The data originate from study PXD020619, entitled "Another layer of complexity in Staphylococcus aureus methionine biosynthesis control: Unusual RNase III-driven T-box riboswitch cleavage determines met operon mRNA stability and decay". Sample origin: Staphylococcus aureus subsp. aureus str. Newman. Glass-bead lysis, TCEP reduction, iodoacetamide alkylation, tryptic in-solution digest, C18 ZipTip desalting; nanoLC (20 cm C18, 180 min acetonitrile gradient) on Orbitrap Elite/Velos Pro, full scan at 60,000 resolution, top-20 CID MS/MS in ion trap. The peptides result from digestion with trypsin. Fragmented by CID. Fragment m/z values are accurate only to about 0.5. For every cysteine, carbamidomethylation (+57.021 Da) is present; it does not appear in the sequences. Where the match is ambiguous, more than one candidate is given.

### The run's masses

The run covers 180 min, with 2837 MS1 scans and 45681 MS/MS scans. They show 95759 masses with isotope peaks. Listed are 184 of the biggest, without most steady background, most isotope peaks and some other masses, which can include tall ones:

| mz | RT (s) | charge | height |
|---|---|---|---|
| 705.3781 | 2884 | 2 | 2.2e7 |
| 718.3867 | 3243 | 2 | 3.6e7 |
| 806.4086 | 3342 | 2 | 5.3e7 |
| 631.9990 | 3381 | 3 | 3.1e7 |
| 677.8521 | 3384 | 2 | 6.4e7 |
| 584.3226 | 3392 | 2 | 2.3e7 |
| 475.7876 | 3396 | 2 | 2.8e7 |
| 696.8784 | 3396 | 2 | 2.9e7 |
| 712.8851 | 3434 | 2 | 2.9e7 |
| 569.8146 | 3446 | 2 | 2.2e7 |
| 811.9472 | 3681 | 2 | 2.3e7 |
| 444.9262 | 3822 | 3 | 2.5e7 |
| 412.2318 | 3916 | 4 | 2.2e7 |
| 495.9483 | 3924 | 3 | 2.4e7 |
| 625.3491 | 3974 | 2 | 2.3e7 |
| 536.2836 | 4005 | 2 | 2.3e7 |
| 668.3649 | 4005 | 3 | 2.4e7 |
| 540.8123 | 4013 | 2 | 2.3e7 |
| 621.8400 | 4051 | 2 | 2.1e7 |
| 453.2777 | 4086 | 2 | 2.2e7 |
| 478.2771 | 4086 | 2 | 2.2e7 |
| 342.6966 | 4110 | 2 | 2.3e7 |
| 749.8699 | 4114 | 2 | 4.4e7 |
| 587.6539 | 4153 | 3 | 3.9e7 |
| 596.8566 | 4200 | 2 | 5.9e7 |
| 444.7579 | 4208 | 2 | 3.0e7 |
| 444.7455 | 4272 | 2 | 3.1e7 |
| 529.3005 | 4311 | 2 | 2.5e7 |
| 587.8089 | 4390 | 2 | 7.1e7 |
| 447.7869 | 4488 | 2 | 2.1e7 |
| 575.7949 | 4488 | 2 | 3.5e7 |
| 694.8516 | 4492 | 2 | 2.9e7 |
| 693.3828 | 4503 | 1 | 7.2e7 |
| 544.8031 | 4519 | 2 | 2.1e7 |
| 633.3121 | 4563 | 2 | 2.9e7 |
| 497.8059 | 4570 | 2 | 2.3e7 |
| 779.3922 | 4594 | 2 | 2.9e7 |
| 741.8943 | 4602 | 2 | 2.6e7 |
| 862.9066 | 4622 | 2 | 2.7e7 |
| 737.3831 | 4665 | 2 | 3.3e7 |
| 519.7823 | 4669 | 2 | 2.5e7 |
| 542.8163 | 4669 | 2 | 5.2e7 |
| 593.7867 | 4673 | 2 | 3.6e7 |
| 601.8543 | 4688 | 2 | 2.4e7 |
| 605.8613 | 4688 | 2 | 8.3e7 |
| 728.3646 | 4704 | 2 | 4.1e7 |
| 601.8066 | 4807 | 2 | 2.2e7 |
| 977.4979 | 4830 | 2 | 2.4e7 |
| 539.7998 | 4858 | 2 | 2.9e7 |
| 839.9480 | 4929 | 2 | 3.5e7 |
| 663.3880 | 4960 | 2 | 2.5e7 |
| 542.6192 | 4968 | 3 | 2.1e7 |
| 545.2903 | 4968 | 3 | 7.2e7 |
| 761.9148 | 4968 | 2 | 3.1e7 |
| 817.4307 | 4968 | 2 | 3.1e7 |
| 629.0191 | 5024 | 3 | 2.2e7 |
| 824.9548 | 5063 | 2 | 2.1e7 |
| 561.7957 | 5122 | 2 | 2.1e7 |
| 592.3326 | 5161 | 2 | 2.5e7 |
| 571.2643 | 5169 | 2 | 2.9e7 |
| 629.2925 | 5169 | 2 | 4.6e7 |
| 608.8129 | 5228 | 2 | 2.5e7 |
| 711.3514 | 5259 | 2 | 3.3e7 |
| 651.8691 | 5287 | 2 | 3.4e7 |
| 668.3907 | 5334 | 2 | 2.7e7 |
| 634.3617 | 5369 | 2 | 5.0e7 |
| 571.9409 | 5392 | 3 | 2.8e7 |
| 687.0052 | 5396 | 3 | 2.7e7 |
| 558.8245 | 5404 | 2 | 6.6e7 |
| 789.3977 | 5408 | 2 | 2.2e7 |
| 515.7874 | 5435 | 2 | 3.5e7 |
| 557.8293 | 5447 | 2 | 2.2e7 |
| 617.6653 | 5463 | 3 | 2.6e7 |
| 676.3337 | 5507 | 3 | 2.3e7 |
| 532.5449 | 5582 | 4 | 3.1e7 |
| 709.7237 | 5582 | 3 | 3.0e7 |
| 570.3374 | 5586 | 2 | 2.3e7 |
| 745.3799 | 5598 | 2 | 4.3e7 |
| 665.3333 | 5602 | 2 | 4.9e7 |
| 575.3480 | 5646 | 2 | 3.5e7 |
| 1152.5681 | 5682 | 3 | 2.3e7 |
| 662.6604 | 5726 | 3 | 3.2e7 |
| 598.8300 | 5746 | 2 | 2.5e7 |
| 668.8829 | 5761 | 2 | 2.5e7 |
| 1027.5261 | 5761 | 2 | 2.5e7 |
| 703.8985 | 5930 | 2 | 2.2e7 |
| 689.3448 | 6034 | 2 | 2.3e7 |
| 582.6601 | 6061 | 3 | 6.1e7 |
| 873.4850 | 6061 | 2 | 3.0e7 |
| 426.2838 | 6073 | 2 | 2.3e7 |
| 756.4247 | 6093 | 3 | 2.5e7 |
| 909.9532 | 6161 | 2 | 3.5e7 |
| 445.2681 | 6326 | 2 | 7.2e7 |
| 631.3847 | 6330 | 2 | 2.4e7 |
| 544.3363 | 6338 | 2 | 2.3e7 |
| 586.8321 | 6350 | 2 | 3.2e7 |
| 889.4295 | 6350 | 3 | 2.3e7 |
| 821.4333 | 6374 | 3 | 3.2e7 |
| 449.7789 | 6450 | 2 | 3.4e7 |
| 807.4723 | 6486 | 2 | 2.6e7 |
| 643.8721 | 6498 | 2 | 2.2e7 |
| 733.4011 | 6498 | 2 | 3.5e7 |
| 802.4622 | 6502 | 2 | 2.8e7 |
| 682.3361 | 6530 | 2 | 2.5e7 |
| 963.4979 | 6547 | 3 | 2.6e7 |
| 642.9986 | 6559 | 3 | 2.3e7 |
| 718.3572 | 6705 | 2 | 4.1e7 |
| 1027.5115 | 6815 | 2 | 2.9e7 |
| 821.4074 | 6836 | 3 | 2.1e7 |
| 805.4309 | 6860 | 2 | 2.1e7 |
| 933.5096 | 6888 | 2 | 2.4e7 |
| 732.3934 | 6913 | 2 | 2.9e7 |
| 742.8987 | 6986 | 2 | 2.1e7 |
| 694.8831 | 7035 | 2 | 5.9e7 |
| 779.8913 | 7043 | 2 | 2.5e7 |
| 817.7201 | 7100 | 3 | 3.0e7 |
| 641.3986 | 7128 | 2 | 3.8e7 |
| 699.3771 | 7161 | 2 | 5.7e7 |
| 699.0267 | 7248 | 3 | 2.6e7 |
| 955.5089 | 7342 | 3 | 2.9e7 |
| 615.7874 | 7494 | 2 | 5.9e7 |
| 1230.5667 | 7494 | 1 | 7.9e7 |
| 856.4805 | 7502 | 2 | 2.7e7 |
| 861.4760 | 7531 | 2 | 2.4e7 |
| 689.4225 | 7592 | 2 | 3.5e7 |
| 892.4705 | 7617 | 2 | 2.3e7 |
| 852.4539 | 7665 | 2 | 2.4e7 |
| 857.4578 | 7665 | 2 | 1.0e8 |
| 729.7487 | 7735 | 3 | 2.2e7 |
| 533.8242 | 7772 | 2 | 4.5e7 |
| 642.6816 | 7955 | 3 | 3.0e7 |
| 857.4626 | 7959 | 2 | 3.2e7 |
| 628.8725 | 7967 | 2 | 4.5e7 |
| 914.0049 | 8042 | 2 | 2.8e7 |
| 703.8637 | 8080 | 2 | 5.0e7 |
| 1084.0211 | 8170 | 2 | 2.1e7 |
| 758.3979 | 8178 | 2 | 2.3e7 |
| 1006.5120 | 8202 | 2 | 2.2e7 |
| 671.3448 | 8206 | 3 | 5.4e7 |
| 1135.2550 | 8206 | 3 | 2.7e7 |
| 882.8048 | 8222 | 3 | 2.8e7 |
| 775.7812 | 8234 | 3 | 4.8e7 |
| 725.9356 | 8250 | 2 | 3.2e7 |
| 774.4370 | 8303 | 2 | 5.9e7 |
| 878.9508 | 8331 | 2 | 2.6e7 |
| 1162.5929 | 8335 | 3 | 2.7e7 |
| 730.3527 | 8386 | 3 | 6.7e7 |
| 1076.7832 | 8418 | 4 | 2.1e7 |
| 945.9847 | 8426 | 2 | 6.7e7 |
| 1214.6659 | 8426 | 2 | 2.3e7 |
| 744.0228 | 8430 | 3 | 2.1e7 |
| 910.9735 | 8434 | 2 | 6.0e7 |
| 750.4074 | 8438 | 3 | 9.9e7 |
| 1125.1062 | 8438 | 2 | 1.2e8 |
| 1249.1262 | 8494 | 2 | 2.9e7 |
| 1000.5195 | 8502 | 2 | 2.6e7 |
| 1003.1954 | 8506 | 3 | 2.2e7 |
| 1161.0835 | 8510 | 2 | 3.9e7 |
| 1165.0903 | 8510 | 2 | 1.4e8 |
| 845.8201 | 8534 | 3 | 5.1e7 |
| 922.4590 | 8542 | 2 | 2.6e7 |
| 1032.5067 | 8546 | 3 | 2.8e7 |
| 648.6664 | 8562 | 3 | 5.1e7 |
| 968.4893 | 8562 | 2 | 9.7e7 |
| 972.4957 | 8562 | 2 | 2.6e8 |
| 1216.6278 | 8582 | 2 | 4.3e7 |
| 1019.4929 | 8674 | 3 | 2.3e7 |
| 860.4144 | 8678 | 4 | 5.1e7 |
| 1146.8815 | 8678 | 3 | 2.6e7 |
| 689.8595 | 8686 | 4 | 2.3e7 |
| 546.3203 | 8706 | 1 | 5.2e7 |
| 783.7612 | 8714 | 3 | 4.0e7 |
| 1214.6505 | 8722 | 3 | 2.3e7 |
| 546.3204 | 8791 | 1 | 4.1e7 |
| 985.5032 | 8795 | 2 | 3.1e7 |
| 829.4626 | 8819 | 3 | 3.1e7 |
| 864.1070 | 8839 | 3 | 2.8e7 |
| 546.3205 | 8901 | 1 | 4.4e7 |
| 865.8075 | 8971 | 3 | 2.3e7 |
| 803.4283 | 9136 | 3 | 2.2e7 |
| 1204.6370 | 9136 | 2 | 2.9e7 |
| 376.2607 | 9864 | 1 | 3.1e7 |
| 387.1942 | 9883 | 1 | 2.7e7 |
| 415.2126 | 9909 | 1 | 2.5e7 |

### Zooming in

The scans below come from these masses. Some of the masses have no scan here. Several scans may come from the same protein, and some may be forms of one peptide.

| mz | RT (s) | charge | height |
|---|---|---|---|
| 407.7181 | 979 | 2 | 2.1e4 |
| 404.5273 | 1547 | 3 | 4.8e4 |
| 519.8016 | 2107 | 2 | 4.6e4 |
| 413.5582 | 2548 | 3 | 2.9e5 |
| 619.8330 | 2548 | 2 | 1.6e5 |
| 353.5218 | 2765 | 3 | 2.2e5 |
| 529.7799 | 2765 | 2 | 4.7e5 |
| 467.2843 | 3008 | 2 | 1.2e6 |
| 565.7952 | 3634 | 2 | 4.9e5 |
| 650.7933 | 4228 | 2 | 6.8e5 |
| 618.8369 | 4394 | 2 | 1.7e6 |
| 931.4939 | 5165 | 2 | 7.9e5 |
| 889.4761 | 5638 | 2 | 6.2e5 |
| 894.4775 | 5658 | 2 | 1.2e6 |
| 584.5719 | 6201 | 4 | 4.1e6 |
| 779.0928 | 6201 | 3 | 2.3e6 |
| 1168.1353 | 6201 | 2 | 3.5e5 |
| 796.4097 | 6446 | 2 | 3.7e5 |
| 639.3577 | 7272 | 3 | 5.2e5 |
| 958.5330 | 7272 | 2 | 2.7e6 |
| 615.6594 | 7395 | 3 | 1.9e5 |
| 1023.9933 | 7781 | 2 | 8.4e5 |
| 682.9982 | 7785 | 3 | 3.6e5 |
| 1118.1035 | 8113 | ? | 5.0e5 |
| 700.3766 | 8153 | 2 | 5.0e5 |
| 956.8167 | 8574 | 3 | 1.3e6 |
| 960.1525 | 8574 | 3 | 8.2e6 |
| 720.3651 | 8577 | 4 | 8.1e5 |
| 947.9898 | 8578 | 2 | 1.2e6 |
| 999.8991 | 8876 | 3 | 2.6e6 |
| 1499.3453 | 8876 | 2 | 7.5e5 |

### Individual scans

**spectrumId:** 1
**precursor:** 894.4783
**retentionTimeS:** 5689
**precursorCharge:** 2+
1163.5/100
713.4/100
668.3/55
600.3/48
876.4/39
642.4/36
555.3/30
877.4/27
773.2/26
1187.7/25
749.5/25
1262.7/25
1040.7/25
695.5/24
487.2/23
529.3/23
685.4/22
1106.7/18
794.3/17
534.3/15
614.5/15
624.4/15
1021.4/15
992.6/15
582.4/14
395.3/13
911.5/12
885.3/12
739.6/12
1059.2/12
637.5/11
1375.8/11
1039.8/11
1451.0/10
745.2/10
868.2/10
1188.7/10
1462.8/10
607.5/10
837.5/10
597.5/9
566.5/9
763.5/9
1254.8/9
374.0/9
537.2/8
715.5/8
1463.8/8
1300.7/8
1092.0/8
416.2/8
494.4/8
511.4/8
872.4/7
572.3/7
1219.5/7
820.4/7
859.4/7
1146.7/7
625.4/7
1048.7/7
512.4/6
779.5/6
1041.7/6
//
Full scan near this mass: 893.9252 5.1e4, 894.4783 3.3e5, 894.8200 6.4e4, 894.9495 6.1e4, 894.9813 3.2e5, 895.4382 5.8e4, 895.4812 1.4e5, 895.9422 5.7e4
Best candidate: LSVILVGNDGASQSYVR[Label:13C(6)15N(4)]
Match probability: 99%
Protein: Bifunctional protein FolD (folD, A6QFS2)
Annotation: 395.3 is b(4)-H2O, 534.3 is y(4), 582.4 is y(11)²⁺, 597.5 is a(6), 607.5 is b(6)-H2O, 745.2 is y(14)²⁺, 749.5 is y(6), 779.5 is b(8)-NH3, 820.4 is y(7), 859.4 is y(8)-H2O, 911.5 is b(9), 992.6 is y(9), 1039.8 is b(11), 1106.7 is y(10), 1146.7 is y(11)-NH3, 1163.5 is y(11), 1254.8 is b(13), 1262.7 is y(12), 1375.8 is y(13)

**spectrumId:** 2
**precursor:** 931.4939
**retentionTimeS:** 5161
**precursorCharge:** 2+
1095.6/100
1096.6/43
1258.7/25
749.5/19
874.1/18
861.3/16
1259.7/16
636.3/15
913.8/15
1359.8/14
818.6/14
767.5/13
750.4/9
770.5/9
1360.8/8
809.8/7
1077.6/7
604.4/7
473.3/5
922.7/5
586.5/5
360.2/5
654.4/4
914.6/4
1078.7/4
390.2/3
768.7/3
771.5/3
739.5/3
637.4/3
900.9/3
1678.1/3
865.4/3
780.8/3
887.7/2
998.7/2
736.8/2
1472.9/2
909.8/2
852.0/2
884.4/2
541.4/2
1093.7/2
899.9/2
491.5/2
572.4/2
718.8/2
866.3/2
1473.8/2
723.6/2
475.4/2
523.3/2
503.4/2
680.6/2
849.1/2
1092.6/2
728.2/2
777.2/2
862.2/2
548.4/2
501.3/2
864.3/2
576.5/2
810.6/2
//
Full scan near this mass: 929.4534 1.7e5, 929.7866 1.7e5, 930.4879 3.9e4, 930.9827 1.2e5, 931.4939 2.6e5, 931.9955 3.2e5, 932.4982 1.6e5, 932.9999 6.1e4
Best candidate: LIYLTYPNNPTGSTATK[Label:13C(6)15N(2)]
Match probability: 99%
Protein: Aminotransferase (NWMN_2460, A0A0H3KF73)
Annotation: 390.2 is b(3), 503.4 is b(4), 572.4 is y(6), 586.5 is b(5)-H2O, 604.4 is b(5), 736.8 is y(14)²⁺, 739.5 is a(6), 749.5 is b(6)-H2O, 750.4 is b(6)-H2O+i, 767.5 is b(6), 768.7 is b(6)+i, 770.5 is y(8), 771.5 is y(8)+i, 818.6 is y(15)²⁺, 884.4 is y(9), 922.7 is precursor-H2O²⁺, 998.7 is y(10), 1077.6 is y(11)-H2O, 1078.7 is y(11)-H2O+i, 1092.6 is b(9), 1095.6 is y(11), 1096.6 is y(11)+i, 1258.7 is y(12), 1259.7 is y(12)+i, 1359.8 is y(13), 1360.8 is y(13)+i, 1472.9 is y(14), 1473.8 is y(14)+i

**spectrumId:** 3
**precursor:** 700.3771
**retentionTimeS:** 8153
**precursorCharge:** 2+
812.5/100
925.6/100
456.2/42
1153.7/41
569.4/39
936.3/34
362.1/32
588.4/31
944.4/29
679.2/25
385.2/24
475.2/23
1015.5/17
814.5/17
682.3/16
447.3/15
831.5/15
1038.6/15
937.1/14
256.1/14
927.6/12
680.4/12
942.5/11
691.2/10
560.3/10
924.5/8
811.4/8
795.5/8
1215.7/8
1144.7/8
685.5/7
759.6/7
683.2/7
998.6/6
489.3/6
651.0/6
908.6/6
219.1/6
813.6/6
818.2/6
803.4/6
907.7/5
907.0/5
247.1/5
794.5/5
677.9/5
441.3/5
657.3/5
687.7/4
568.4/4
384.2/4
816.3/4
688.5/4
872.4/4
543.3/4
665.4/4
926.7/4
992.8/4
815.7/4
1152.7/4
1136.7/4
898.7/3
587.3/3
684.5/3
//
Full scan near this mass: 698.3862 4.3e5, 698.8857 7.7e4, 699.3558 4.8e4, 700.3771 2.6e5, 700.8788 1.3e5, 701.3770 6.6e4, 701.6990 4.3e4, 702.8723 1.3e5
Best candidate: VFDILNEIAEAR[Label:13C(6)15N(4)]
Match probability: 99%
Protein: Riboflavin biosynthesis protein (ribF, A0A0H3K8A3)
Annotation: 219.1 is a(2), 247.1 is b(2), 256.1 is y(2), 362.1 is b(3), 385.2 is y(3), 447.3 is a(4), 456.2 is y(4), 475.2 is b(4), 560.3 is a(5), 569.4 is y(5), 588.4 is b(5), 651.0 is y(11)²⁺, 684.5 is b(6)-H2O, 691.2 is precursor-H2O²⁺, 794.5 is y(7)-H2O, 803.4 is a(7), 812.5 is y(7), 831.5 is b(7), 925.6 is y(8), 926.7 is y(8)+i, 944.4 is b(8), 998.6 is b(9)-NH3, 1015.5 is b(9), 1038.6 is y(9), 1136.7 is y(10)-NH3, 1153.7 is y(10), 1215.7 is b(11)

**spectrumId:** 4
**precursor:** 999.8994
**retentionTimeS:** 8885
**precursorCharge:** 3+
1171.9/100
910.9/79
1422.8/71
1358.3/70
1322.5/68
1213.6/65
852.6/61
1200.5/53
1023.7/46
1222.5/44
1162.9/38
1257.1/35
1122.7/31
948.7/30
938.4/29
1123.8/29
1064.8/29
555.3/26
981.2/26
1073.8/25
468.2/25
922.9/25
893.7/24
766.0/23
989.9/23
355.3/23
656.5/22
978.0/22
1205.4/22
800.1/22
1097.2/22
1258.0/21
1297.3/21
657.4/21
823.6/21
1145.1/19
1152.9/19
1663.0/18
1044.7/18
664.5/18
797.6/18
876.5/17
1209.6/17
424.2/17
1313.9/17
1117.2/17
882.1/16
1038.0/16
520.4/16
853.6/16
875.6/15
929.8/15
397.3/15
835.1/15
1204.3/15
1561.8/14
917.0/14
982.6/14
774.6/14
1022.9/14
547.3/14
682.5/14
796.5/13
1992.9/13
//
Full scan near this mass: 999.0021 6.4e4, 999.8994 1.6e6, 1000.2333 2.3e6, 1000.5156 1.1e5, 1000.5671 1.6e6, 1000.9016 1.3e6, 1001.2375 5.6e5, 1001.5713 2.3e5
Best candidate: EIAGAITPVPGGVGPLTITMVLNNTLLAEK[Label:13C(6)15N(2)]
Match probability: 90%
Protein: Bifunctional protein FolD (folD, A6QFS2)
Annotation: 355.3 is y(3), 424.2 is b(5)-H2O, 468.2 is y(4), 555.3 is b(6), 656.5 is b(7), 664.5 is y(6)-H2O, 682.5 is y(6), 766.0 is b(17)²⁺, 796.5 is y(7), 852.6 is b(9), 853.6 is b(9)+i, 910.9 is y(8), 929.8 is b(20)-H2O²⁺, 938.4 is b(20)²⁺, 1023.7 is y(9), 1044.7 is b(22)²⁺, 1064.8 is y(21)-H2O²⁺, 1073.8 is y(21)²⁺, 1122.7 is y(10), 1162.9 is b(13) or y(23)-H2O²⁺, 1171.9 is y(23)²⁺, 1200.5 is b(25)-H2O²⁺, 1209.6 is b(25)²⁺, 1222.5 is y(24)²⁺, 1257.1 is b(26)-H2O²⁺, 1322.5 is b(27)²⁺, 1422.8 is b(29)²⁺

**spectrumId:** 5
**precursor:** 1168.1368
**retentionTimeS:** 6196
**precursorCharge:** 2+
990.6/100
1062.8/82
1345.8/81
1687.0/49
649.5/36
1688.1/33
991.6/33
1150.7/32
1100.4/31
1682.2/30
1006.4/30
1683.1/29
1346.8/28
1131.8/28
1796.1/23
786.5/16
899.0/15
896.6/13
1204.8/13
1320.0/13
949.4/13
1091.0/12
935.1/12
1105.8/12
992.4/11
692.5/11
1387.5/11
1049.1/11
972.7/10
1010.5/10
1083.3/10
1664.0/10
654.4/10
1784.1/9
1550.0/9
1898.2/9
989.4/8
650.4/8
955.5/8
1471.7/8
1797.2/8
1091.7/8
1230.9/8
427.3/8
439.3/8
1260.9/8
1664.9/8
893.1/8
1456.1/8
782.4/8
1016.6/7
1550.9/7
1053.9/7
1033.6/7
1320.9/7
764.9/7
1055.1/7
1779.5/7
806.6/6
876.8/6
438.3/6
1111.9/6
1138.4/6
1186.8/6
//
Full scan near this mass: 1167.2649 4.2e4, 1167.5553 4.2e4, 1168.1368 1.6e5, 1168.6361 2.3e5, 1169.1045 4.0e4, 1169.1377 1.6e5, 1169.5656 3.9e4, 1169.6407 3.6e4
Best candidate: ILEAINPEK[Label:13C(6)15N(2)]DVDGFHPINIGK[Label:13C(6)15N(2)]
Match probability: 99%
Protein: Bifunctional protein FolD (folD, A6QFS2)
Annotation: 427.3 is b(4), 439.3 is y(4), 649.5 is y(6), 650.4 is y(6)+i, 654.4 is b(6), 786.5 is y(7), 949.4 is b(17)²⁺, 972.7 is y(9)-H2O, 990.6 is y(9), 991.6 is y(9)+i, 1006.4 is b(18)²⁺, 1016.6 is b(9), 1062.8 is b(19)²⁺, 1105.8 is y(10), 1111.9 is y(20)²⁺, 1131.8 is b(10), 1186.8 is y(11)-H2O, 1204.8 is y(11), 1230.9 is b(11), 1320.0 is y(12), 1320.9 is y(12)+i, 1345.8 is b(12), 1346.8 is b(12)+i, 1456.1 is y(13), 1550.0 is b(14), 1550.9 is b(14)+i, 1664.0 is y(15)-H2O, 1664.9 is y(15)-H2O+i, 1682.2 is y(15), 1683.1 is y(15)+i, 1687.0 is b(15), 1688.1 is b(15)+i, 1784.1 is b(16), 1796.1 is y(16), 1797.2 is y(16)+i

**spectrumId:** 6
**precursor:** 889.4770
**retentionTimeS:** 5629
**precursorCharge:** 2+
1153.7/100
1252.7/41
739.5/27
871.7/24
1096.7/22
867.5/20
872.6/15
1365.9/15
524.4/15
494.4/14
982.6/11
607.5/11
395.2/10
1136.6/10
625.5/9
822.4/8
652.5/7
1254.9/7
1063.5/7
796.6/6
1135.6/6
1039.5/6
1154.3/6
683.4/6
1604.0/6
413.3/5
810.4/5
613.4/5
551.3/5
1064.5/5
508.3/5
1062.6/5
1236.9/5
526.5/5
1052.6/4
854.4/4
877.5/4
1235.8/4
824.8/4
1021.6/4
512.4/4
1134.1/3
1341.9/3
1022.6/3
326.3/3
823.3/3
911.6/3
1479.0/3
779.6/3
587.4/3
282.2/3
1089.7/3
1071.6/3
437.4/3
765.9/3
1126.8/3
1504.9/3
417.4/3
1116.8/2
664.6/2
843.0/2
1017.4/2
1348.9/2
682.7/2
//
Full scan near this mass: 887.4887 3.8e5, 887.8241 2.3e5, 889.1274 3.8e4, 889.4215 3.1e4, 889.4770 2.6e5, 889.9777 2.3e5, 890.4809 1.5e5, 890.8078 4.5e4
Against scan 1, this peptide measures about 10.00 Da lighter. Recurring here: that scan's b(9) and b(13). Moved by the same mass: that scan's y(4) to 524.4, y(6) to 739.5, y(7) to 810.4, y(9) to 982.6, y(10) to 1096.7.
Best candidate: LSVILVGNDGASQSYVR
Match probability: 99%
Protein: Bifunctional protein FolD (folD, A6QFS2)
Annotation: 282.2 is b(3)-H2O, 413.3 is b(4), 437.4 is y(3), 524.4 is y(4), 526.5 is b(5), 607.5 is b(6)-H2O, 625.5 is b(6), 652.5 is y(5), 664.6 is b(7)-H2O, 682.7 is b(7), 683.4 is y(13)²⁺, 739.5 is y(6), 779.6 is b(8)-NH3, 796.6 is b(8), 810.4 is y(7), 867.5 is y(8), 911.6 is b(9), 982.6 is y(9), 1096.7 is y(10), 1126.8 is b(12), 1135.6 is y(11)-H2O, 1136.6 is y(11)-NH3, 1153.7 is y(11), 1236.9 is b(13)-H2O, 1252.7 is y(12), 1254.9 is b(13), 1341.9 is b(14), 1348.9 is y(13)-NH3, 1365.9 is y(13), 1479.0 is y(14), 1504.9 is b(15), 1604.0 is b(16)

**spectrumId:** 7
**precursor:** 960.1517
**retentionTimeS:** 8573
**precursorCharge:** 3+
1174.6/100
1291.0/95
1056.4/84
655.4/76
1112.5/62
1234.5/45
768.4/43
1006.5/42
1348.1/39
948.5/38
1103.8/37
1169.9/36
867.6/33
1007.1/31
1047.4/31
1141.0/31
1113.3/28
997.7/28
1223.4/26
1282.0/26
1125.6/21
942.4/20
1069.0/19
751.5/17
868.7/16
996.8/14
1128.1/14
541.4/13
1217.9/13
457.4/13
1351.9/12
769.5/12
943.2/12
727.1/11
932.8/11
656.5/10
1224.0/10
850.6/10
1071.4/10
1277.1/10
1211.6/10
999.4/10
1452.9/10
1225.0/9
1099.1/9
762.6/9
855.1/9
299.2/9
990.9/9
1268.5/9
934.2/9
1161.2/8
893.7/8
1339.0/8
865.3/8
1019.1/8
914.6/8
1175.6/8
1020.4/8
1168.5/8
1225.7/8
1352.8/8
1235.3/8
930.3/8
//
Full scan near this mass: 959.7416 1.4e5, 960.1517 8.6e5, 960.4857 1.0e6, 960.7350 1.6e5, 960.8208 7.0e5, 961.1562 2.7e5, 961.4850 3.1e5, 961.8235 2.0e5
Best candidate: IGMISEIVHLEETATEEEVLNELNR[Label:13C(6)15N(4)]
Match probability: 99%
Protein: Bifunctional protein FolD (folD, A6QFS2)
Annotation: 299.2 is y(2), 541.4 is y(4), 655.4 is y(5), 656.5 is y(5)+i, 727.1 is b(13)²⁺, 751.5 is y(6)-NH3, 762.6 is b(14)²⁺, 768.4 is y(6), 769.5 is y(6)+i, 850.6 is y(7)-NH3, 867.6 is y(7), 868.7 is y(7)+i, 893.7 is y(15)²⁺, 942.4 is b(17)²⁺, 996.8 is y(8), 997.7 is b(18)-H2O²⁺, 1006.5 is b(18)²⁺, 1056.4 is b(19)²⁺, 1103.8 is b(20)-H2O²⁺, 1112.5 is b(20)²⁺, 1125.6 is y(9), 1169.9 is b(21)²⁺, 1234.5 is b(22)²⁺, 1291.0 is b(23)²⁺, 1348.1 is b(24)²⁺, 1351.9 is b(12), 1352.8 is b(12)+i, 1452.9 is b(13)

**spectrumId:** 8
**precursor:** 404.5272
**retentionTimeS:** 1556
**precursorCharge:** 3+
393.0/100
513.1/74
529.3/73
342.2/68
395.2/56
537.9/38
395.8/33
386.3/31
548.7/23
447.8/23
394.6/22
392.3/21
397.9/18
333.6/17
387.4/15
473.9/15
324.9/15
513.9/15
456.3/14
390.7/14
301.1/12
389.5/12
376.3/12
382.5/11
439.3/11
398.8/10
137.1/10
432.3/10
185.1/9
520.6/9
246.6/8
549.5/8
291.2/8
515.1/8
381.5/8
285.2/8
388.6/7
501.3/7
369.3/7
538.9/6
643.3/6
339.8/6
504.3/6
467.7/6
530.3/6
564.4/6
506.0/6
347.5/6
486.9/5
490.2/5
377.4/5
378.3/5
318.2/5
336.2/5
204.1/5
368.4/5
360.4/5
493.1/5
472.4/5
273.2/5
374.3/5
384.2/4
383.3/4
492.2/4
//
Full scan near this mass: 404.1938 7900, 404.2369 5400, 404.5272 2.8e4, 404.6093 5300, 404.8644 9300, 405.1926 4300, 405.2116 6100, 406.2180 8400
Best candidate: HYLDNHNYK[Label:13C(6)15N(2)]
Match probability: 98%
Protein: Probable quinol oxidase subunit 1 (qoxB, Q99V37)
Annotation: 137.1 is y(1)-H2O, 273.2 is a(2), 285.2 is y(4)²⁺, 301.1 is b(2), 318.2 is y(2), 342.2 is y(5)²⁺, 386.3 is a(3), 390.7 is b(6)²⁺ or y(6)-H2O²⁺, 432.3 is y(3), 456.3 is y(7)²⁺, 529.3 is b(4) or b(8)²⁺, 537.9 is y(8)²⁺, 643.3 is b(5)

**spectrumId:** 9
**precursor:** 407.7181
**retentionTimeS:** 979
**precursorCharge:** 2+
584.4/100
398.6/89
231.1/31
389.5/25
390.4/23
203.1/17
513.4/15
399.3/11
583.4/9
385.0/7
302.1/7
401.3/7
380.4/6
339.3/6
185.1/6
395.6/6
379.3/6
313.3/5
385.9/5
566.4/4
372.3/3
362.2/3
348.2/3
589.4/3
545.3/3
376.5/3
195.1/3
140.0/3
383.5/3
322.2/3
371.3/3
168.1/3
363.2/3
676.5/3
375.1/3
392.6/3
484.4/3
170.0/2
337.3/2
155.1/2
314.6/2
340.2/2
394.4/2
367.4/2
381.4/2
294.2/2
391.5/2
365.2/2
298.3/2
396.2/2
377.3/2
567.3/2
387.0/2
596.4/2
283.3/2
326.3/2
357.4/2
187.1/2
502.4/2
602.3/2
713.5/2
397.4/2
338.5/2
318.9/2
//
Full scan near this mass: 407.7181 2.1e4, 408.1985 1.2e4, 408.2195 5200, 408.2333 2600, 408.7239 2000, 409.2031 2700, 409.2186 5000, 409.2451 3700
Best candidate: TEATVQR[Label:13C(6)15N(4)]
Match probability: 98%
Protein: HTH cro/C1-type domain-containing protein (NWMN_0266, A0A0H3K604)
Annotation: 168.1 is y(1)-NH3, 185.1 is y(1), 203.1 is a(2), 231.1 is b(2), 302.1 is b(3), 313.3 is y(2), 398.6 is precursor-H2O²⁺, 484.4 is b(5)-H2O, 513.4 is y(4), 566.4 is y(5)-H2O, 584.4 is y(5)

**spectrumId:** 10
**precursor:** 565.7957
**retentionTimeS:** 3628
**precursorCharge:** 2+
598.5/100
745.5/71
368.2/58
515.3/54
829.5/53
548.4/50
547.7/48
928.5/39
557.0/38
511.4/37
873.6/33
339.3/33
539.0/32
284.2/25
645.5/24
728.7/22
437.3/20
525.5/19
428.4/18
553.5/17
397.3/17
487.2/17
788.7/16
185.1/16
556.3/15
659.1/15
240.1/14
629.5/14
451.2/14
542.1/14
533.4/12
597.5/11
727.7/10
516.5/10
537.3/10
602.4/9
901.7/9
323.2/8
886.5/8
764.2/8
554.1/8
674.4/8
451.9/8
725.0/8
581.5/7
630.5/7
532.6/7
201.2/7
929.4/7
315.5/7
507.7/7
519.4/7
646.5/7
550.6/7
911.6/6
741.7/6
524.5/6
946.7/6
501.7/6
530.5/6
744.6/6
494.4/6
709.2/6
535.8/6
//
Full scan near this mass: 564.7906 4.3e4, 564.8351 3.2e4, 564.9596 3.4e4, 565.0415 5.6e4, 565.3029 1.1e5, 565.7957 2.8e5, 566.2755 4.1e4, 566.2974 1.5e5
Best candidate: EQQFSNLVR[Label:13C(6)15N(4)]
Match probability: 99%
Protein: Uncharacterized protein (NWMN_0120, A0A0H3K6D7)
Annotation: 185.1 is y(1), 240.1 is b(2)-H2O, 284.2 is y(2), 368.2 is b(3)-H2O, 397.3 is y(3), 437.3 is y(7)²⁺, 494.4 is y(4)-NH3, 511.4 is y(4), 533.4 is b(4), 557.0 is precursor-H2O²⁺, 581.5 is y(5)-NH3, 598.5 is y(5), 602.4 is b(5)-H2O, 745.5 is y(6), 829.5 is b(7)-H2O, 873.6 is y(7), 946.7 is b(8)

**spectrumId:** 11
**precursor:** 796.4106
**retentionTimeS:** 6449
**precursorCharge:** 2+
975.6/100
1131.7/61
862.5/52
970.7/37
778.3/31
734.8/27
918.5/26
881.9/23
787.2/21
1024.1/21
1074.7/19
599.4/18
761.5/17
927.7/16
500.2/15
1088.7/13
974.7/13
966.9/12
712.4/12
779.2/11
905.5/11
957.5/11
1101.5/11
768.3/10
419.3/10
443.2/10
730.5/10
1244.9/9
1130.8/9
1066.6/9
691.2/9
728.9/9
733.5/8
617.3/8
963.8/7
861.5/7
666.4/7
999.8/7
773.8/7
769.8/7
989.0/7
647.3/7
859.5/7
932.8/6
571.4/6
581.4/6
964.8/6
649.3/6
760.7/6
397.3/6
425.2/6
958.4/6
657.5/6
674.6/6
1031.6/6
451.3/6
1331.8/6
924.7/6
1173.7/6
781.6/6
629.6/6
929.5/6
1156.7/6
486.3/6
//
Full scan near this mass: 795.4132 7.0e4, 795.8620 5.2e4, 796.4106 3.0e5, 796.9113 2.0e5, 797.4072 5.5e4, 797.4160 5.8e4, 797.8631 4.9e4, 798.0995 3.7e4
Best candidate: EMSIGVITNDIYTK[Label:13C(6)15N(2)]
Match probability: 99%
Protein: Urease accessory protein UreG (ureG, A6QJD3)
Annotation: 419.3 is y(3), 443.2 is b(4)-H2O, 500.2 is b(5)-H2O, 599.4 is b(6)-H2O, 617.3 is b(6), 647.3 is y(5), 657.5 is y(12)-H2O²⁺, 666.4 is y(12)²⁺, 712.4 is b(7)-H2O, 730.5 is b(7), 761.5 is y(6), 862.5 is y(7), 957.5 is y(8)-H2O, 958.4 is y(8)-H2O+i, 975.6 is y(8), 1074.7 is y(9), 1131.7 is y(10), 1156.7 is b(11)-NH3, 1173.7 is b(11), 1244.9 is y(11), 1331.8 is y(12)

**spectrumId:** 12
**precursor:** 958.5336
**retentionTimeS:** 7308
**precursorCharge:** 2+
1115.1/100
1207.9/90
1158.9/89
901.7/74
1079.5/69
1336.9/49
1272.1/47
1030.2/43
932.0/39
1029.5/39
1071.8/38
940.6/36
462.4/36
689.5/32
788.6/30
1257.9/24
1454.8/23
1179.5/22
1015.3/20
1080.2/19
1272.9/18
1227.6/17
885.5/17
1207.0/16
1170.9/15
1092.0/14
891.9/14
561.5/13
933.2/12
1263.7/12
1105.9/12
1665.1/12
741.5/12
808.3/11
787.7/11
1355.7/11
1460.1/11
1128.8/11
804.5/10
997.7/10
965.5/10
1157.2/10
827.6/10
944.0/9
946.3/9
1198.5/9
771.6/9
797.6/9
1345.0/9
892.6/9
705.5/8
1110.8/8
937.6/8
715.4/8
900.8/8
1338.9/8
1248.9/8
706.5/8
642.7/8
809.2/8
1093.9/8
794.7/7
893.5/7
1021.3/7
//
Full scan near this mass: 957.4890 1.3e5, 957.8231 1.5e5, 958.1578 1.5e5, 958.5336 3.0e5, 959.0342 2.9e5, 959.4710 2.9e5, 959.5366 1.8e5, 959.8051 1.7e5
Best candidate: LNNDDSVSGILVQVPLPK[Label:13C(6)15N(2)]
Match probability: 99%
Protein: Bifunctional protein FolD (folD, A6QFS2)
Annotation: 462.4 is y(4), 561.5 is y(5), 689.5 is y(6), 741.5 is b(7)-NH3, 771.6 is y(7)-NH3, 788.6 is y(7), 827.6 is b(8)-H2O, 885.5 is b(9)-NH3, 901.7 is y(8), 997.7 is y(9)-NH3 or b(10)-H2O, 1071.8 is y(10), 1158.9 is y(11), 1227.6 is b(12), 1257.9 is y(12), 1345.0 is y(13), 1355.7 is b(13), 1454.8 is b(14), 1665.1 is b(16)

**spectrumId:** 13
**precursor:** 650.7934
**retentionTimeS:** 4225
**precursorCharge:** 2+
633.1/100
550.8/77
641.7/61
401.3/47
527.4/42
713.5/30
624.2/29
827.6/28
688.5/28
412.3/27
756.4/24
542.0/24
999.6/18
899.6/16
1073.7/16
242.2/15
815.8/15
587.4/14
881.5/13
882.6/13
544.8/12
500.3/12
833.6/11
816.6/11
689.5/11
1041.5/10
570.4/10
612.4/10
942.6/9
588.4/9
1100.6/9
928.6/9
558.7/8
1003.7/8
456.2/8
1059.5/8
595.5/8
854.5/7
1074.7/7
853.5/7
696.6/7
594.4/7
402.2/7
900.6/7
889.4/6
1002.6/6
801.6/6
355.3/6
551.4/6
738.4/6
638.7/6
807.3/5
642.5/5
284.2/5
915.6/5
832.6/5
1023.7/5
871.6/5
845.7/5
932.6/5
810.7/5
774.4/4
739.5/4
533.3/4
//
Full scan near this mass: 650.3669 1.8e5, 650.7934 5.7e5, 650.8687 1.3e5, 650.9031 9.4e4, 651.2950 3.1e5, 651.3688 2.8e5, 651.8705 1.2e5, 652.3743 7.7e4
Best candidate: EATGDNWDGLGR[Label:13C(6)15N(4)]
Match probability: 99%
Protein: Probable quinol oxidase subunit 1 (qoxB, Q99V37)
Annotation: 242.2 is y(2), 284.2 is b(3)-H2O, 355.3 is y(3), 412.3 is y(4), 456.2 is b(5)-H2O, 500.3 is y(9)²⁺, 527.4 is y(5), 542.0 is y(10)-H2O²⁺, 550.8 is y(10)²⁺, 570.4 is b(6)-H2O, 641.7 is precursor-H2O²⁺, 713.5 is y(6), 756.4 is b(7)-H2O, 774.4 is b(7), 827.6 is y(7), 889.4 is b(8), 942.6 is y(8), 999.6 is y(9), 1041.5 is b(10)-H2O, 1059.5 is b(10), 1100.6 is y(10)

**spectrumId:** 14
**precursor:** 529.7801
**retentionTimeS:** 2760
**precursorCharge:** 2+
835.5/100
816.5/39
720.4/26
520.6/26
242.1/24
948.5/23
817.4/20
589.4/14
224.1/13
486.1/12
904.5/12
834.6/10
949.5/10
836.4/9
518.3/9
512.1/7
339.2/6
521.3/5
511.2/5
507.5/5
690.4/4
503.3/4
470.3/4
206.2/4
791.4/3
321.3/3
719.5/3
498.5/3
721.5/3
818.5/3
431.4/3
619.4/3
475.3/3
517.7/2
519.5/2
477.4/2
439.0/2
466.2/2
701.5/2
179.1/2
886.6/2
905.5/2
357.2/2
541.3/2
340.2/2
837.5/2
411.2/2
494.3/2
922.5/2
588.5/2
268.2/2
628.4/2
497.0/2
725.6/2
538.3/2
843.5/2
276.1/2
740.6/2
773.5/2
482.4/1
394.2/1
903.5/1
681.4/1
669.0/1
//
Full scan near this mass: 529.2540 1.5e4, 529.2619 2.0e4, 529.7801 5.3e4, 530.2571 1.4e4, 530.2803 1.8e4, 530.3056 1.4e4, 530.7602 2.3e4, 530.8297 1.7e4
Best candidate: SK[Label:13C(6)15N(2)]DMASYLK[Label:13C(6)15N(2)]
Match probability: 99%
Protein: Bifunctional protein FolD (folD, A6QFS2)
Annotation: 206.2 is b(2)-H2O, 224.1 is b(2), 321.3 is b(3)-H2O, 339.2 is b(3), 431.4 is y(3), 470.3 is b(4), 518.3 is y(4), 520.6 is precursor-H2O²⁺, 589.4 is y(5), 720.4 is y(6), 721.5 is y(6)+i, 791.4 is b(7), 835.5 is y(7), 836.4 is y(7)+i, 904.5 is b(8), 905.5 is b(8)+i

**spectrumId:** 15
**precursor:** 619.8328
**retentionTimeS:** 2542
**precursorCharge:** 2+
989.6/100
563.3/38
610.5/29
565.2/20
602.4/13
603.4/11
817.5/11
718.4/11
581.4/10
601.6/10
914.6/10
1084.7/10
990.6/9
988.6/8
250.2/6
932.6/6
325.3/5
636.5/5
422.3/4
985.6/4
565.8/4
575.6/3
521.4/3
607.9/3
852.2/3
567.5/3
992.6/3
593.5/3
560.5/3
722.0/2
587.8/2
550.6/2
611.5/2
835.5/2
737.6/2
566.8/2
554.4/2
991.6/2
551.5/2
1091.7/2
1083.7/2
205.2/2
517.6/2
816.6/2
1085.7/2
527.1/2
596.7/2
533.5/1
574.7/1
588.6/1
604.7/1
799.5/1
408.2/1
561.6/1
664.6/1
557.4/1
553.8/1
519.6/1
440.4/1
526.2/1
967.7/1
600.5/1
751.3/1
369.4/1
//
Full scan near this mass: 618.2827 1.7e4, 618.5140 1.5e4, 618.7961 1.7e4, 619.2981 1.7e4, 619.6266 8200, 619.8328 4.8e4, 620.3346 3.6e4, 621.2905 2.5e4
Best candidate: LK[Label:13C(6)15N(2)]GDVDYDAVK[Label:13C(6)15N(2)]
Match probability: 99%
Protein: Bifunctional protein FolD (folD, A6QFS2)
Annotation: 250.2 is b(2), 325.3 is y(3), 521.4 is b(5), 554.4 is y(10)-H2O²⁺, 563.3 is y(10)²⁺, 603.4 is y(5), 636.5 is b(6), 718.4 is y(6), 817.5 is y(7), 914.6 is b(8), 932.6 is y(8), 985.6 is b(9), 989.6 is y(9), 990.6 is y(9)+i, 1084.7 is b(10), 1085.7 is b(10)+i

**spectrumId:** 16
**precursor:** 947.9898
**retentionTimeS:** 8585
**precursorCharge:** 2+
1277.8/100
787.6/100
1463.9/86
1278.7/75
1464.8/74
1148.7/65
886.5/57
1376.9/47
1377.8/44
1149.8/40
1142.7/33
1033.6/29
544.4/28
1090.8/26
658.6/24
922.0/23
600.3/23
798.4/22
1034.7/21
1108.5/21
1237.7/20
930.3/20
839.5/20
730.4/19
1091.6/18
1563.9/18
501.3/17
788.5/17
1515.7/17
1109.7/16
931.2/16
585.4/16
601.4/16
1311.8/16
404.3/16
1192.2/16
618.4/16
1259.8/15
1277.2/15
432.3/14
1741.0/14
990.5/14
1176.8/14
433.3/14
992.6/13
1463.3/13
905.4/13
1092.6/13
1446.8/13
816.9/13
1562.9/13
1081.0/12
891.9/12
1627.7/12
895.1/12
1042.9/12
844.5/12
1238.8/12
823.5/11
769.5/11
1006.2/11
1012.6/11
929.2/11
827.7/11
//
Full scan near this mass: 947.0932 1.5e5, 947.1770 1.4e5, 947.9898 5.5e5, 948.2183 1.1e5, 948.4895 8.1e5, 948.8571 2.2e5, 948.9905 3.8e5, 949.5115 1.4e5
Best candidate: FANVSVEDFVENYIIK[Label:13C(6)15N(2)]
Match probability: 99%
Protein: Riboflavin biosynthesis protein (ribF, A0A0H3K8A3)
Annotation: 404.3 is a(4), 432.3 is b(4), 501.3 is b(5)-H2O, 544.4 is y(4), 600.3 is b(6)-H2O, 618.4 is b(6), 658.6 is y(5), 730.4 is b(7)-NH3, 769.5 is y(6)-H2O, 787.6 is y(6), 788.5 is y(6)+i, 844.5 is b(8)-H2O, 886.5 is y(7), 992.6 is b(9)-NH3, 1033.6 is y(8), 1034.7 is y(8)+i, 1108.5 is b(10), 1109.7 is b(10)+i, 1148.7 is y(9), 1149.8 is y(9)+i, 1237.7 is b(11), 1238.8 is b(11)+i, 1259.8 is y(10)-H2O, 1277.8 is y(10), 1278.7 is y(10)+i, 1376.9 is y(11), 1377.8 is y(11)+i, 1446.8 is y(12)-NH3, 1463.9 is y(12), 1464.8 is y(12)+i, 1562.9 is y(13), 1741.0 is b(15)

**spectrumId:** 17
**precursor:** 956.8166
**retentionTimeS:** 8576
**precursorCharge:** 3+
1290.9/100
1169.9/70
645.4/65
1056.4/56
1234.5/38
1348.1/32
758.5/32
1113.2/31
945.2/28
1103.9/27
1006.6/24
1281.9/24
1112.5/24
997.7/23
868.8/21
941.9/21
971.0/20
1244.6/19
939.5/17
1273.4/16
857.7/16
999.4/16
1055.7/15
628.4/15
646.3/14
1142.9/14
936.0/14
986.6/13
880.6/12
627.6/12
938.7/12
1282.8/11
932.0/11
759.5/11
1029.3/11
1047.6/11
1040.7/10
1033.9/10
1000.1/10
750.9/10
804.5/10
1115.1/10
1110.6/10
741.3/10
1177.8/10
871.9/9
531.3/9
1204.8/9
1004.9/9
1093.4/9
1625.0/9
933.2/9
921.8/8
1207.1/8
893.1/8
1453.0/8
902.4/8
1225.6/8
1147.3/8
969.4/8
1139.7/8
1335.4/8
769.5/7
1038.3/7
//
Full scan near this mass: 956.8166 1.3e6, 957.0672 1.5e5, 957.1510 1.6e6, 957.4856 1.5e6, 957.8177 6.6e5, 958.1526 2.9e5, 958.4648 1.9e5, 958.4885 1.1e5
Relative to scan 7, this peptide measures about 10.01 Da lighter. Recurring here: that scan's b(17)²⁺, b(18)²⁺, b(19)²⁺, b(20)²⁺, b(21)²⁺, b(22)²⁺, b(23)²⁺ and b(24)²⁺. Shifted by that mass: scan 7's y(4) to 531.3, y(5) to 645.4, y(6) to 758.5, y(7) to 857.7, y(8) to 986.6.
Best candidate: IGMISEIVHLEETATEEEVLNELNR
Match probability: 99%
Protein: Bifunctional protein FolD (folD, A6QFS2)
Annotation: 531.3 is y(4), 628.4 is y(5)-NH3, 645.4 is y(5), 646.3 is y(5)+i, 758.5 is y(6), 857.7 is y(7), 868.8 is b(16)-H2O²⁺, 941.9 is b(17)²⁺, 945.2 is y(16)²⁺, 969.4 is y(8)-NH3, 986.6 is y(8), 997.7 is b(18)-H2O²⁺, 1006.6 is b(18)²⁺, 1056.4 is b(19)²⁺, 1103.9 is b(20)-H2O²⁺, 1112.5 is b(20)²⁺, 1169.9 is b(21)²⁺, 1234.5 is b(22)²⁺, 1244.6 is y(10), 1281.9 is b(23)-H2O²⁺, 1290.9 is b(23)²⁺, 1348.1 is b(24)²⁺, 1453.0 is b(13), 1625.0 is b(15)

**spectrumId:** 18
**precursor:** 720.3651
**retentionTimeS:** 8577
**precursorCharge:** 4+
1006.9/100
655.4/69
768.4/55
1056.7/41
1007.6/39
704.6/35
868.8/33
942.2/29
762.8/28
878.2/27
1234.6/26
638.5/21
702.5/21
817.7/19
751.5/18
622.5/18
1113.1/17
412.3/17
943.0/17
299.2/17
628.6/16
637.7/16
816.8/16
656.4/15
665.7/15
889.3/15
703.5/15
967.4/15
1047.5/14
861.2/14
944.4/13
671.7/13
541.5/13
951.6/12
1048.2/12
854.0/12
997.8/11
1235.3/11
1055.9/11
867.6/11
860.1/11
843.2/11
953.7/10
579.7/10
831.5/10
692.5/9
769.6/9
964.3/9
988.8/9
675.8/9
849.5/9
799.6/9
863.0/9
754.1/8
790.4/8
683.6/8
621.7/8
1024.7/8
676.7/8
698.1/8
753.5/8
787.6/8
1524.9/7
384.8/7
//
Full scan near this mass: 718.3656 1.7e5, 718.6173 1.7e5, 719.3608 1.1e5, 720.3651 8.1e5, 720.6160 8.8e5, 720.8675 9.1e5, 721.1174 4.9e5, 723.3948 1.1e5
The same neutral mass as scan 7, at another charge and at about the same time. Shared peaks include that scan's b(17)²⁺, b(18)²⁺, b(19)²⁺, y(2), y(4), y(5), y(6) and y(7).
Best candidate: IGMISEIVHLEETATEEEVLNELNR[Label:13C(6)15N(4)]
Match probability: 90%
Protein: Bifunctional protein FolD (folD, A6QFS2)
Annotation: 299.2 is y(2), 384.8 is y(6)²⁺, 412.3 is y(3), 541.5 is y(4), 655.4 is y(5), 656.4 is y(5)+i, 751.5 is y(6)-NH3, 753.5 is b(14)-H2O²⁺, 762.8 is b(14)²⁺, 768.4 is y(6), 769.6 is y(6)+i, 849.5 is y(7)-H2O, 860.1 is y(22)³⁺, 867.6 is y(7), 868.8 is b(16)-H2O²⁺, 942.2 is b(17)²⁺, 997.8 is b(18)-H2O²⁺, 1006.9 is b(18)²⁺, 1055.9 is b(19)²⁺

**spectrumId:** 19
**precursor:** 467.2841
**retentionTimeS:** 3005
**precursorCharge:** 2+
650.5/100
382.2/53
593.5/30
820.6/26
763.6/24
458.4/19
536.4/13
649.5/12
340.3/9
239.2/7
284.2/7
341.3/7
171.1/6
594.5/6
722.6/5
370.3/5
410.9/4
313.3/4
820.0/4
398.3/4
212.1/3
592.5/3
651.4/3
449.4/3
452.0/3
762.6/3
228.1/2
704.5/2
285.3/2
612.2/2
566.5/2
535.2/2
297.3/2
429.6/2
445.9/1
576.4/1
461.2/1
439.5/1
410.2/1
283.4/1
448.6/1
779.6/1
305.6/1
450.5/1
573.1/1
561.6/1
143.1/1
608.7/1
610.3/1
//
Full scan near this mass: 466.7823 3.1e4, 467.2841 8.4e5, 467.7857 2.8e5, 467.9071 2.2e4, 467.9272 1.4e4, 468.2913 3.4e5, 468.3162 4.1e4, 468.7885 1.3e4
Best candidate: IGIGGPVGAGK[Label:13C(6)15N(2)]
Match probability: 99%
Protein: Urease accessory protein UreG (ureG, A6QJD3)
Annotation: 171.1 is b(2), 212.1 is y(2), 284.2 is b(3), 313.3 is a(4), 340.3 is y(4), 341.3 is b(4), 370.3 is a(5), 382.2 is y(9)²⁺, 398.3 is b(5), 410.9 is y(10)²⁺, 458.4 is precursor-H2O²⁺, 536.4 is y(6), 593.5 is y(7), 594.5 is b(7), 650.5 is y(8), 704.5 is b(9)-H2O, 722.6 is b(9), 763.6 is y(9), 820.6 is y(10)

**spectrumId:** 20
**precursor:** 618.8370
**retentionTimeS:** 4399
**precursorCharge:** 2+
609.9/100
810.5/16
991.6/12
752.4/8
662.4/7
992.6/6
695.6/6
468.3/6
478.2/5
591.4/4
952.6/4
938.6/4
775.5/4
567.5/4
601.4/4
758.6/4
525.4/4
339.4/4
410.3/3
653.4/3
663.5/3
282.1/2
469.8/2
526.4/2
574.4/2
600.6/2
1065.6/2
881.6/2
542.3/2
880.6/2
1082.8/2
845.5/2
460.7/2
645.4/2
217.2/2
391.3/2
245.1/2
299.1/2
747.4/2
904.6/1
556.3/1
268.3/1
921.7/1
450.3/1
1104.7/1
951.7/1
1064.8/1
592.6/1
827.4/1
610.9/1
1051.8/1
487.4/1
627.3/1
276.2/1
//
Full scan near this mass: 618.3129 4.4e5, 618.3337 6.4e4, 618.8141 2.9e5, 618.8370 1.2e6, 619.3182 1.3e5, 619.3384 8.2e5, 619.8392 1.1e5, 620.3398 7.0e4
Best candidate: QGLQDQVEALK[Label:13C(6)15N(2)]
Match probability: 99%
Protein: Bifunctional protein FolD (folD, A6QFS2)
Annotation: 268.3 is y(2), 282.1 is b(3)-NH3, 339.4 is y(3), 410.3 is b(4)-NH3, 468.3 is y(4), 469.8 is y(8)²⁺, 525.4 is b(5)-NH3, 542.3 is b(5), 567.5 is y(5), 609.9 is precursor-H2O²⁺, 653.4 is b(6)-NH3, 695.6 is y(6), 810.5 is y(7), 880.6 is b(8)-H2O, 881.6 is b(8)-NH3, 938.6 is y(8), 952.6 is b(9)-NH3, 1065.6 is b(10)-NH3, 1082.8 is b(10)

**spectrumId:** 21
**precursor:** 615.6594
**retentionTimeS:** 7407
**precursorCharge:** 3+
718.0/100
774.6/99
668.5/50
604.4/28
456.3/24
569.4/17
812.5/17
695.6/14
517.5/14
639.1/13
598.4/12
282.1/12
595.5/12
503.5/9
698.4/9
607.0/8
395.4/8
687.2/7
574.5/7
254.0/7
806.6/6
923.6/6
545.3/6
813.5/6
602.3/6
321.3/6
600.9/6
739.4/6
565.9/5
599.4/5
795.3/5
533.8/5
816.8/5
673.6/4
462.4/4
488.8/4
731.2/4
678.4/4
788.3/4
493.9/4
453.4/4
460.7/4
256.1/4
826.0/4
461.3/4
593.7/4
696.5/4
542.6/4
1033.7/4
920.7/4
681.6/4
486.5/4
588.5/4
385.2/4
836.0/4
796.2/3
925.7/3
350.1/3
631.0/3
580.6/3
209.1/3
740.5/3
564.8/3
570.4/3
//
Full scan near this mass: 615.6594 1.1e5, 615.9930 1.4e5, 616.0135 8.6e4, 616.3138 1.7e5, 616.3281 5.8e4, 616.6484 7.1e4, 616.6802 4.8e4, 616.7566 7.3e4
Against scan 3, this peptide measures about 445.22 Da heavier. The peaks in common include that scan's y(2), y(3), y(4), y(5) and y(7). Shifted by that mass: that scan's b(5) to 1033.7 (b(9) here).
Best candidate: GHDK[Label:13C(6)15N(2)]VFDILNEIAEAR[Label:13C(6)15N(4)]
Match probability: 99%
Protein: Riboflavin biosynthesis protein (ribF, A0A0H3K8A3)
Annotation: 256.1 is y(2), 282.1 is a(3), 385.2 is y(3), 456.3 is y(4), 517.5 is b(9)²⁺, 545.3 is b(5), 569.4 is y(5), 570.4 is y(5)+i, 639.1 is b(11)²⁺, 695.6 is b(12)²⁺, 698.4 is y(6), 812.5 is y(7), 813.5 is y(7)+i, 826.0 is y(14)²⁺, 1033.7 is b(9)

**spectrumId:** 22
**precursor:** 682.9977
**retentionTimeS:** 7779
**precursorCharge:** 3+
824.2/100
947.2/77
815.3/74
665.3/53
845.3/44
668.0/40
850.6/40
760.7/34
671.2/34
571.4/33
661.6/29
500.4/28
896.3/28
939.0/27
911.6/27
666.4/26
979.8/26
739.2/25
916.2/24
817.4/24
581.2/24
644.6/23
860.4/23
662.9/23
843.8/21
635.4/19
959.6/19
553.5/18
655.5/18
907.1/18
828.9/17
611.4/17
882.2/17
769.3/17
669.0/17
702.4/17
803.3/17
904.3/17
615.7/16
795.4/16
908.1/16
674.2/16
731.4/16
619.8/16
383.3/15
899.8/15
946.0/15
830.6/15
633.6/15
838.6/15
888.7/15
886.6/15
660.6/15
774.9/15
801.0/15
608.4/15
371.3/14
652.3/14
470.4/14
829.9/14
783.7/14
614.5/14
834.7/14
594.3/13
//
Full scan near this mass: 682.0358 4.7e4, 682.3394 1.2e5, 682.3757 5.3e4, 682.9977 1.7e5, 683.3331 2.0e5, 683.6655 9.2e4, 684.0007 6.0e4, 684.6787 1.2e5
Best candidate: TDLAPYVGASLEQMAEDTK[Label:13C(6)15N(2)]
Match probability: 99%
Protein: Urease accessory protein UreG (ureG, A6QJD3)
Annotation: 371.3 is y(3), 383.3 is b(4)-H2O, 500.4 is y(4), 571.4 is y(5), 644.6 is y(12)²⁺, 702.4 is y(6), 739.2 is b(14)²⁺, 760.7 is b(7), 817.4 is b(8), 824.2 is y(15)²⁺, 830.6 is y(7), 916.2 is y(17)²⁺, 947.2 is b(18)²⁺, 959.6 is y(8)

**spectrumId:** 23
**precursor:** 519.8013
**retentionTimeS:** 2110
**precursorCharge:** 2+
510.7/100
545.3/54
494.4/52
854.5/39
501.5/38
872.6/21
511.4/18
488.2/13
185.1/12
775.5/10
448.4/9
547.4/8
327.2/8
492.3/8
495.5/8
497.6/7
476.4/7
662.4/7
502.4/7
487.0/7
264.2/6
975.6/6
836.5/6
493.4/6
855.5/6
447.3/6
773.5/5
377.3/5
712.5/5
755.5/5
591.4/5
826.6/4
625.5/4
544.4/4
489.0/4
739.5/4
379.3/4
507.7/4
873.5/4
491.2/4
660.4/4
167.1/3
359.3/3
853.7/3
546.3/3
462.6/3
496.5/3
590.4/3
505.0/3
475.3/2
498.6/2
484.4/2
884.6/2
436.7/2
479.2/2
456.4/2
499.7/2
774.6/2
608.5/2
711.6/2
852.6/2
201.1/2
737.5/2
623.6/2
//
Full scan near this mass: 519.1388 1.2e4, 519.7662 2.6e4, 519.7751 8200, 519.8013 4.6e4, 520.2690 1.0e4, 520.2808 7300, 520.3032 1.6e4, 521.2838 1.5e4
Best candidate: R[Label:13C(6)15N(4)]PSGVTFVR[Label:13C(6)15N(4)]
Match probability: 99%
Protein: CCA-adding enzyme (cca, A6QH08)
Annotation: 185.1 is y(1), 264.2 is b(2), 510.7 is precursor-H2O²⁺, 590.4 is b(6)-H2O, 591.4 is b(6)-NH3, 608.5 is b(6), 737.5 is b(7)-H2O, 755.5 is b(7), 775.5 is y(7), 836.5 is b(8)-H2O, 854.5 is b(8), 872.6 is y(8), 873.5 is y(8)+i

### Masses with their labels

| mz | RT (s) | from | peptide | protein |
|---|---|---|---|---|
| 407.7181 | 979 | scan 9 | TEATVQR[Label:13C(6)15N(4)] | HTH cro/C1-type domain-containing protein (A0A0H3K604) |
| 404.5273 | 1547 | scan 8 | HYLDNHNYK[Label:13C(6)15N(2)] | qoxB |
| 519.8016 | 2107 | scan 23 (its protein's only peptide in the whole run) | R[Label:13C(6)15N(4)]PSGVTFVR[Label:13C(6)15N(4)] | cca (rests on one peptide) |
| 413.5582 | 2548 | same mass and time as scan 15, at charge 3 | LK[Label:13C(6)15N(2)]GDVDYDAVK[Label:13C(6)15N(2)] | folD |
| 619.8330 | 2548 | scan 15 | LK[Label:13C(6)15N(2)]GDVDYDAVK[Label:13C(6)15N(2)] | folD |
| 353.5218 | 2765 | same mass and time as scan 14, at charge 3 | SK[Label:13C(6)15N(2)]DMASYLK[Label:13C(6)15N(2)] | folD |
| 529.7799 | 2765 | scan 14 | SK[Label:13C(6)15N(2)]DMASYLK[Label:13C(6)15N(2)] | folD |
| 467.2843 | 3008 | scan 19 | IGIGGPVGAGK[Label:13C(6)15N(2)] | ureG |
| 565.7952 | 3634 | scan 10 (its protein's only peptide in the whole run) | EQQFSNLVR[Label:13C(6)15N(4)] | Uncharacterized protein (A0A0H3K6D7) (rests on one peptide) |
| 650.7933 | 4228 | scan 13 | EATGDNWDGLGR[Label:13C(6)15N(4)] | qoxB |
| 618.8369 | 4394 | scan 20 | QGLQDQVEALK[Label:13C(6)15N(2)] | folD |
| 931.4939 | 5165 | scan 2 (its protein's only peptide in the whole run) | LIYLTYPNNPTGSTATK[Label:13C(6)15N(2)] | Aminotransferase (A0A0H3KF73) (rests on one peptide) |
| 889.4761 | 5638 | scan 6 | LSVILVGNDGASQSYVR | folD |
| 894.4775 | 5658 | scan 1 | LSVILVGNDGASQSYVR[Label:13C(6)15N(4)] | folD |
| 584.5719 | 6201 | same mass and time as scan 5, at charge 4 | ILEAINPEK[Label:13C(6)15N(2)]DVDGFHPINIGK[Label:13C(6)15N(2)] | folD |
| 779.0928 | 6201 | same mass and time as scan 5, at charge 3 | ILEAINPEK[Label:13C(6)15N(2)]DVDGFHPINIGK[Label:13C(6)15N(2)] | folD |
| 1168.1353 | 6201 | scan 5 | ILEAINPEK[Label:13C(6)15N(2)]DVDGFHPINIGK[Label:13C(6)15N(2)] | folD |
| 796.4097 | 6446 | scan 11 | EMSIGVITNDIYTK[Label:13C(6)15N(2)] | ureG |
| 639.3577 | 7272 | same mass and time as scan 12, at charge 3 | LNNDDSVSGILVQVPLPK[Label:13C(6)15N(2)] | folD |
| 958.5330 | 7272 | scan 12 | LNNDDSVSGILVQVPLPK[Label:13C(6)15N(2)] | folD |
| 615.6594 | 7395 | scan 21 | GHDK[Label:13C(6)15N(2)]VFDILNEIAEAR[Label:13C(6)15N(4)] | ribF |
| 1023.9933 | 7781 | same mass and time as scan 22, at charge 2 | TDLAPYVGASLEQMAEDTK[Label:13C(6)15N(2)] | ureG |
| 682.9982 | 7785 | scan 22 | TDLAPYVGASLEQMAEDTK[Label:13C(6)15N(2)] | ureG |
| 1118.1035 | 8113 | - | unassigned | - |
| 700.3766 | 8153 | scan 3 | VFDILNEIAEAR[Label:13C(6)15N(4)] | ribF |
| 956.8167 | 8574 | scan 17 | IGMISEIVHLEETATEEEVLNELNR | folD |
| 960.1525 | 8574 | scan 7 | IGMISEIVHLEETATEEEVLNELNR[Label:13C(6)15N(4)] | folD |
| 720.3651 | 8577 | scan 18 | IGMISEIVHLEETATEEEVLNELNR[Label:13C(6)15N(4)] | folD |
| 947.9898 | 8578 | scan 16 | FANVSVEDFVENYIIK[Label:13C(6)15N(2)] | ribF |
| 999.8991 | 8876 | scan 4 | EIAGAITPVPGGVGPLTITMVLNNTLLAEK[Label:13C(6)15N(2)] | folD |
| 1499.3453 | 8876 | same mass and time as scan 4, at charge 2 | EIAGAITPVPGGVGPLTITMVLNNTLLAEK[Label:13C(6)15N(2)] | folD |

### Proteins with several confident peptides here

- Scans 1, 4, 5, 6, 7, 12, 14, 15, 17, 18 and 20: 8 peptides of Bifunctional protein FolD (folD, A6QFS2). These scans cover residues 17-27, 35-51, 60-102, 109-129, 192-200 and 239-279 of its 286 residues.
- Scans 3, 16 and 21: 3 peptides of Riboflavin biosynthesis protein (ribF, A0A0H3K8A3). These scans cover residues 33-48 and 102-117 of its 323 residues.
- Scans 8 and 13: 2 peptides of Probable quinol oxidase subunit 1 (qoxB, Q99V37). These scans cover residues 522-533 and 570-578 of its 662 residues.
- Scans 11, 19 and 22: 3 peptides of Urease accessory protein UreG (ureG, A6QJD3). These scans cover residues 7-17, 31-44 and 150-168 of its 204 residues.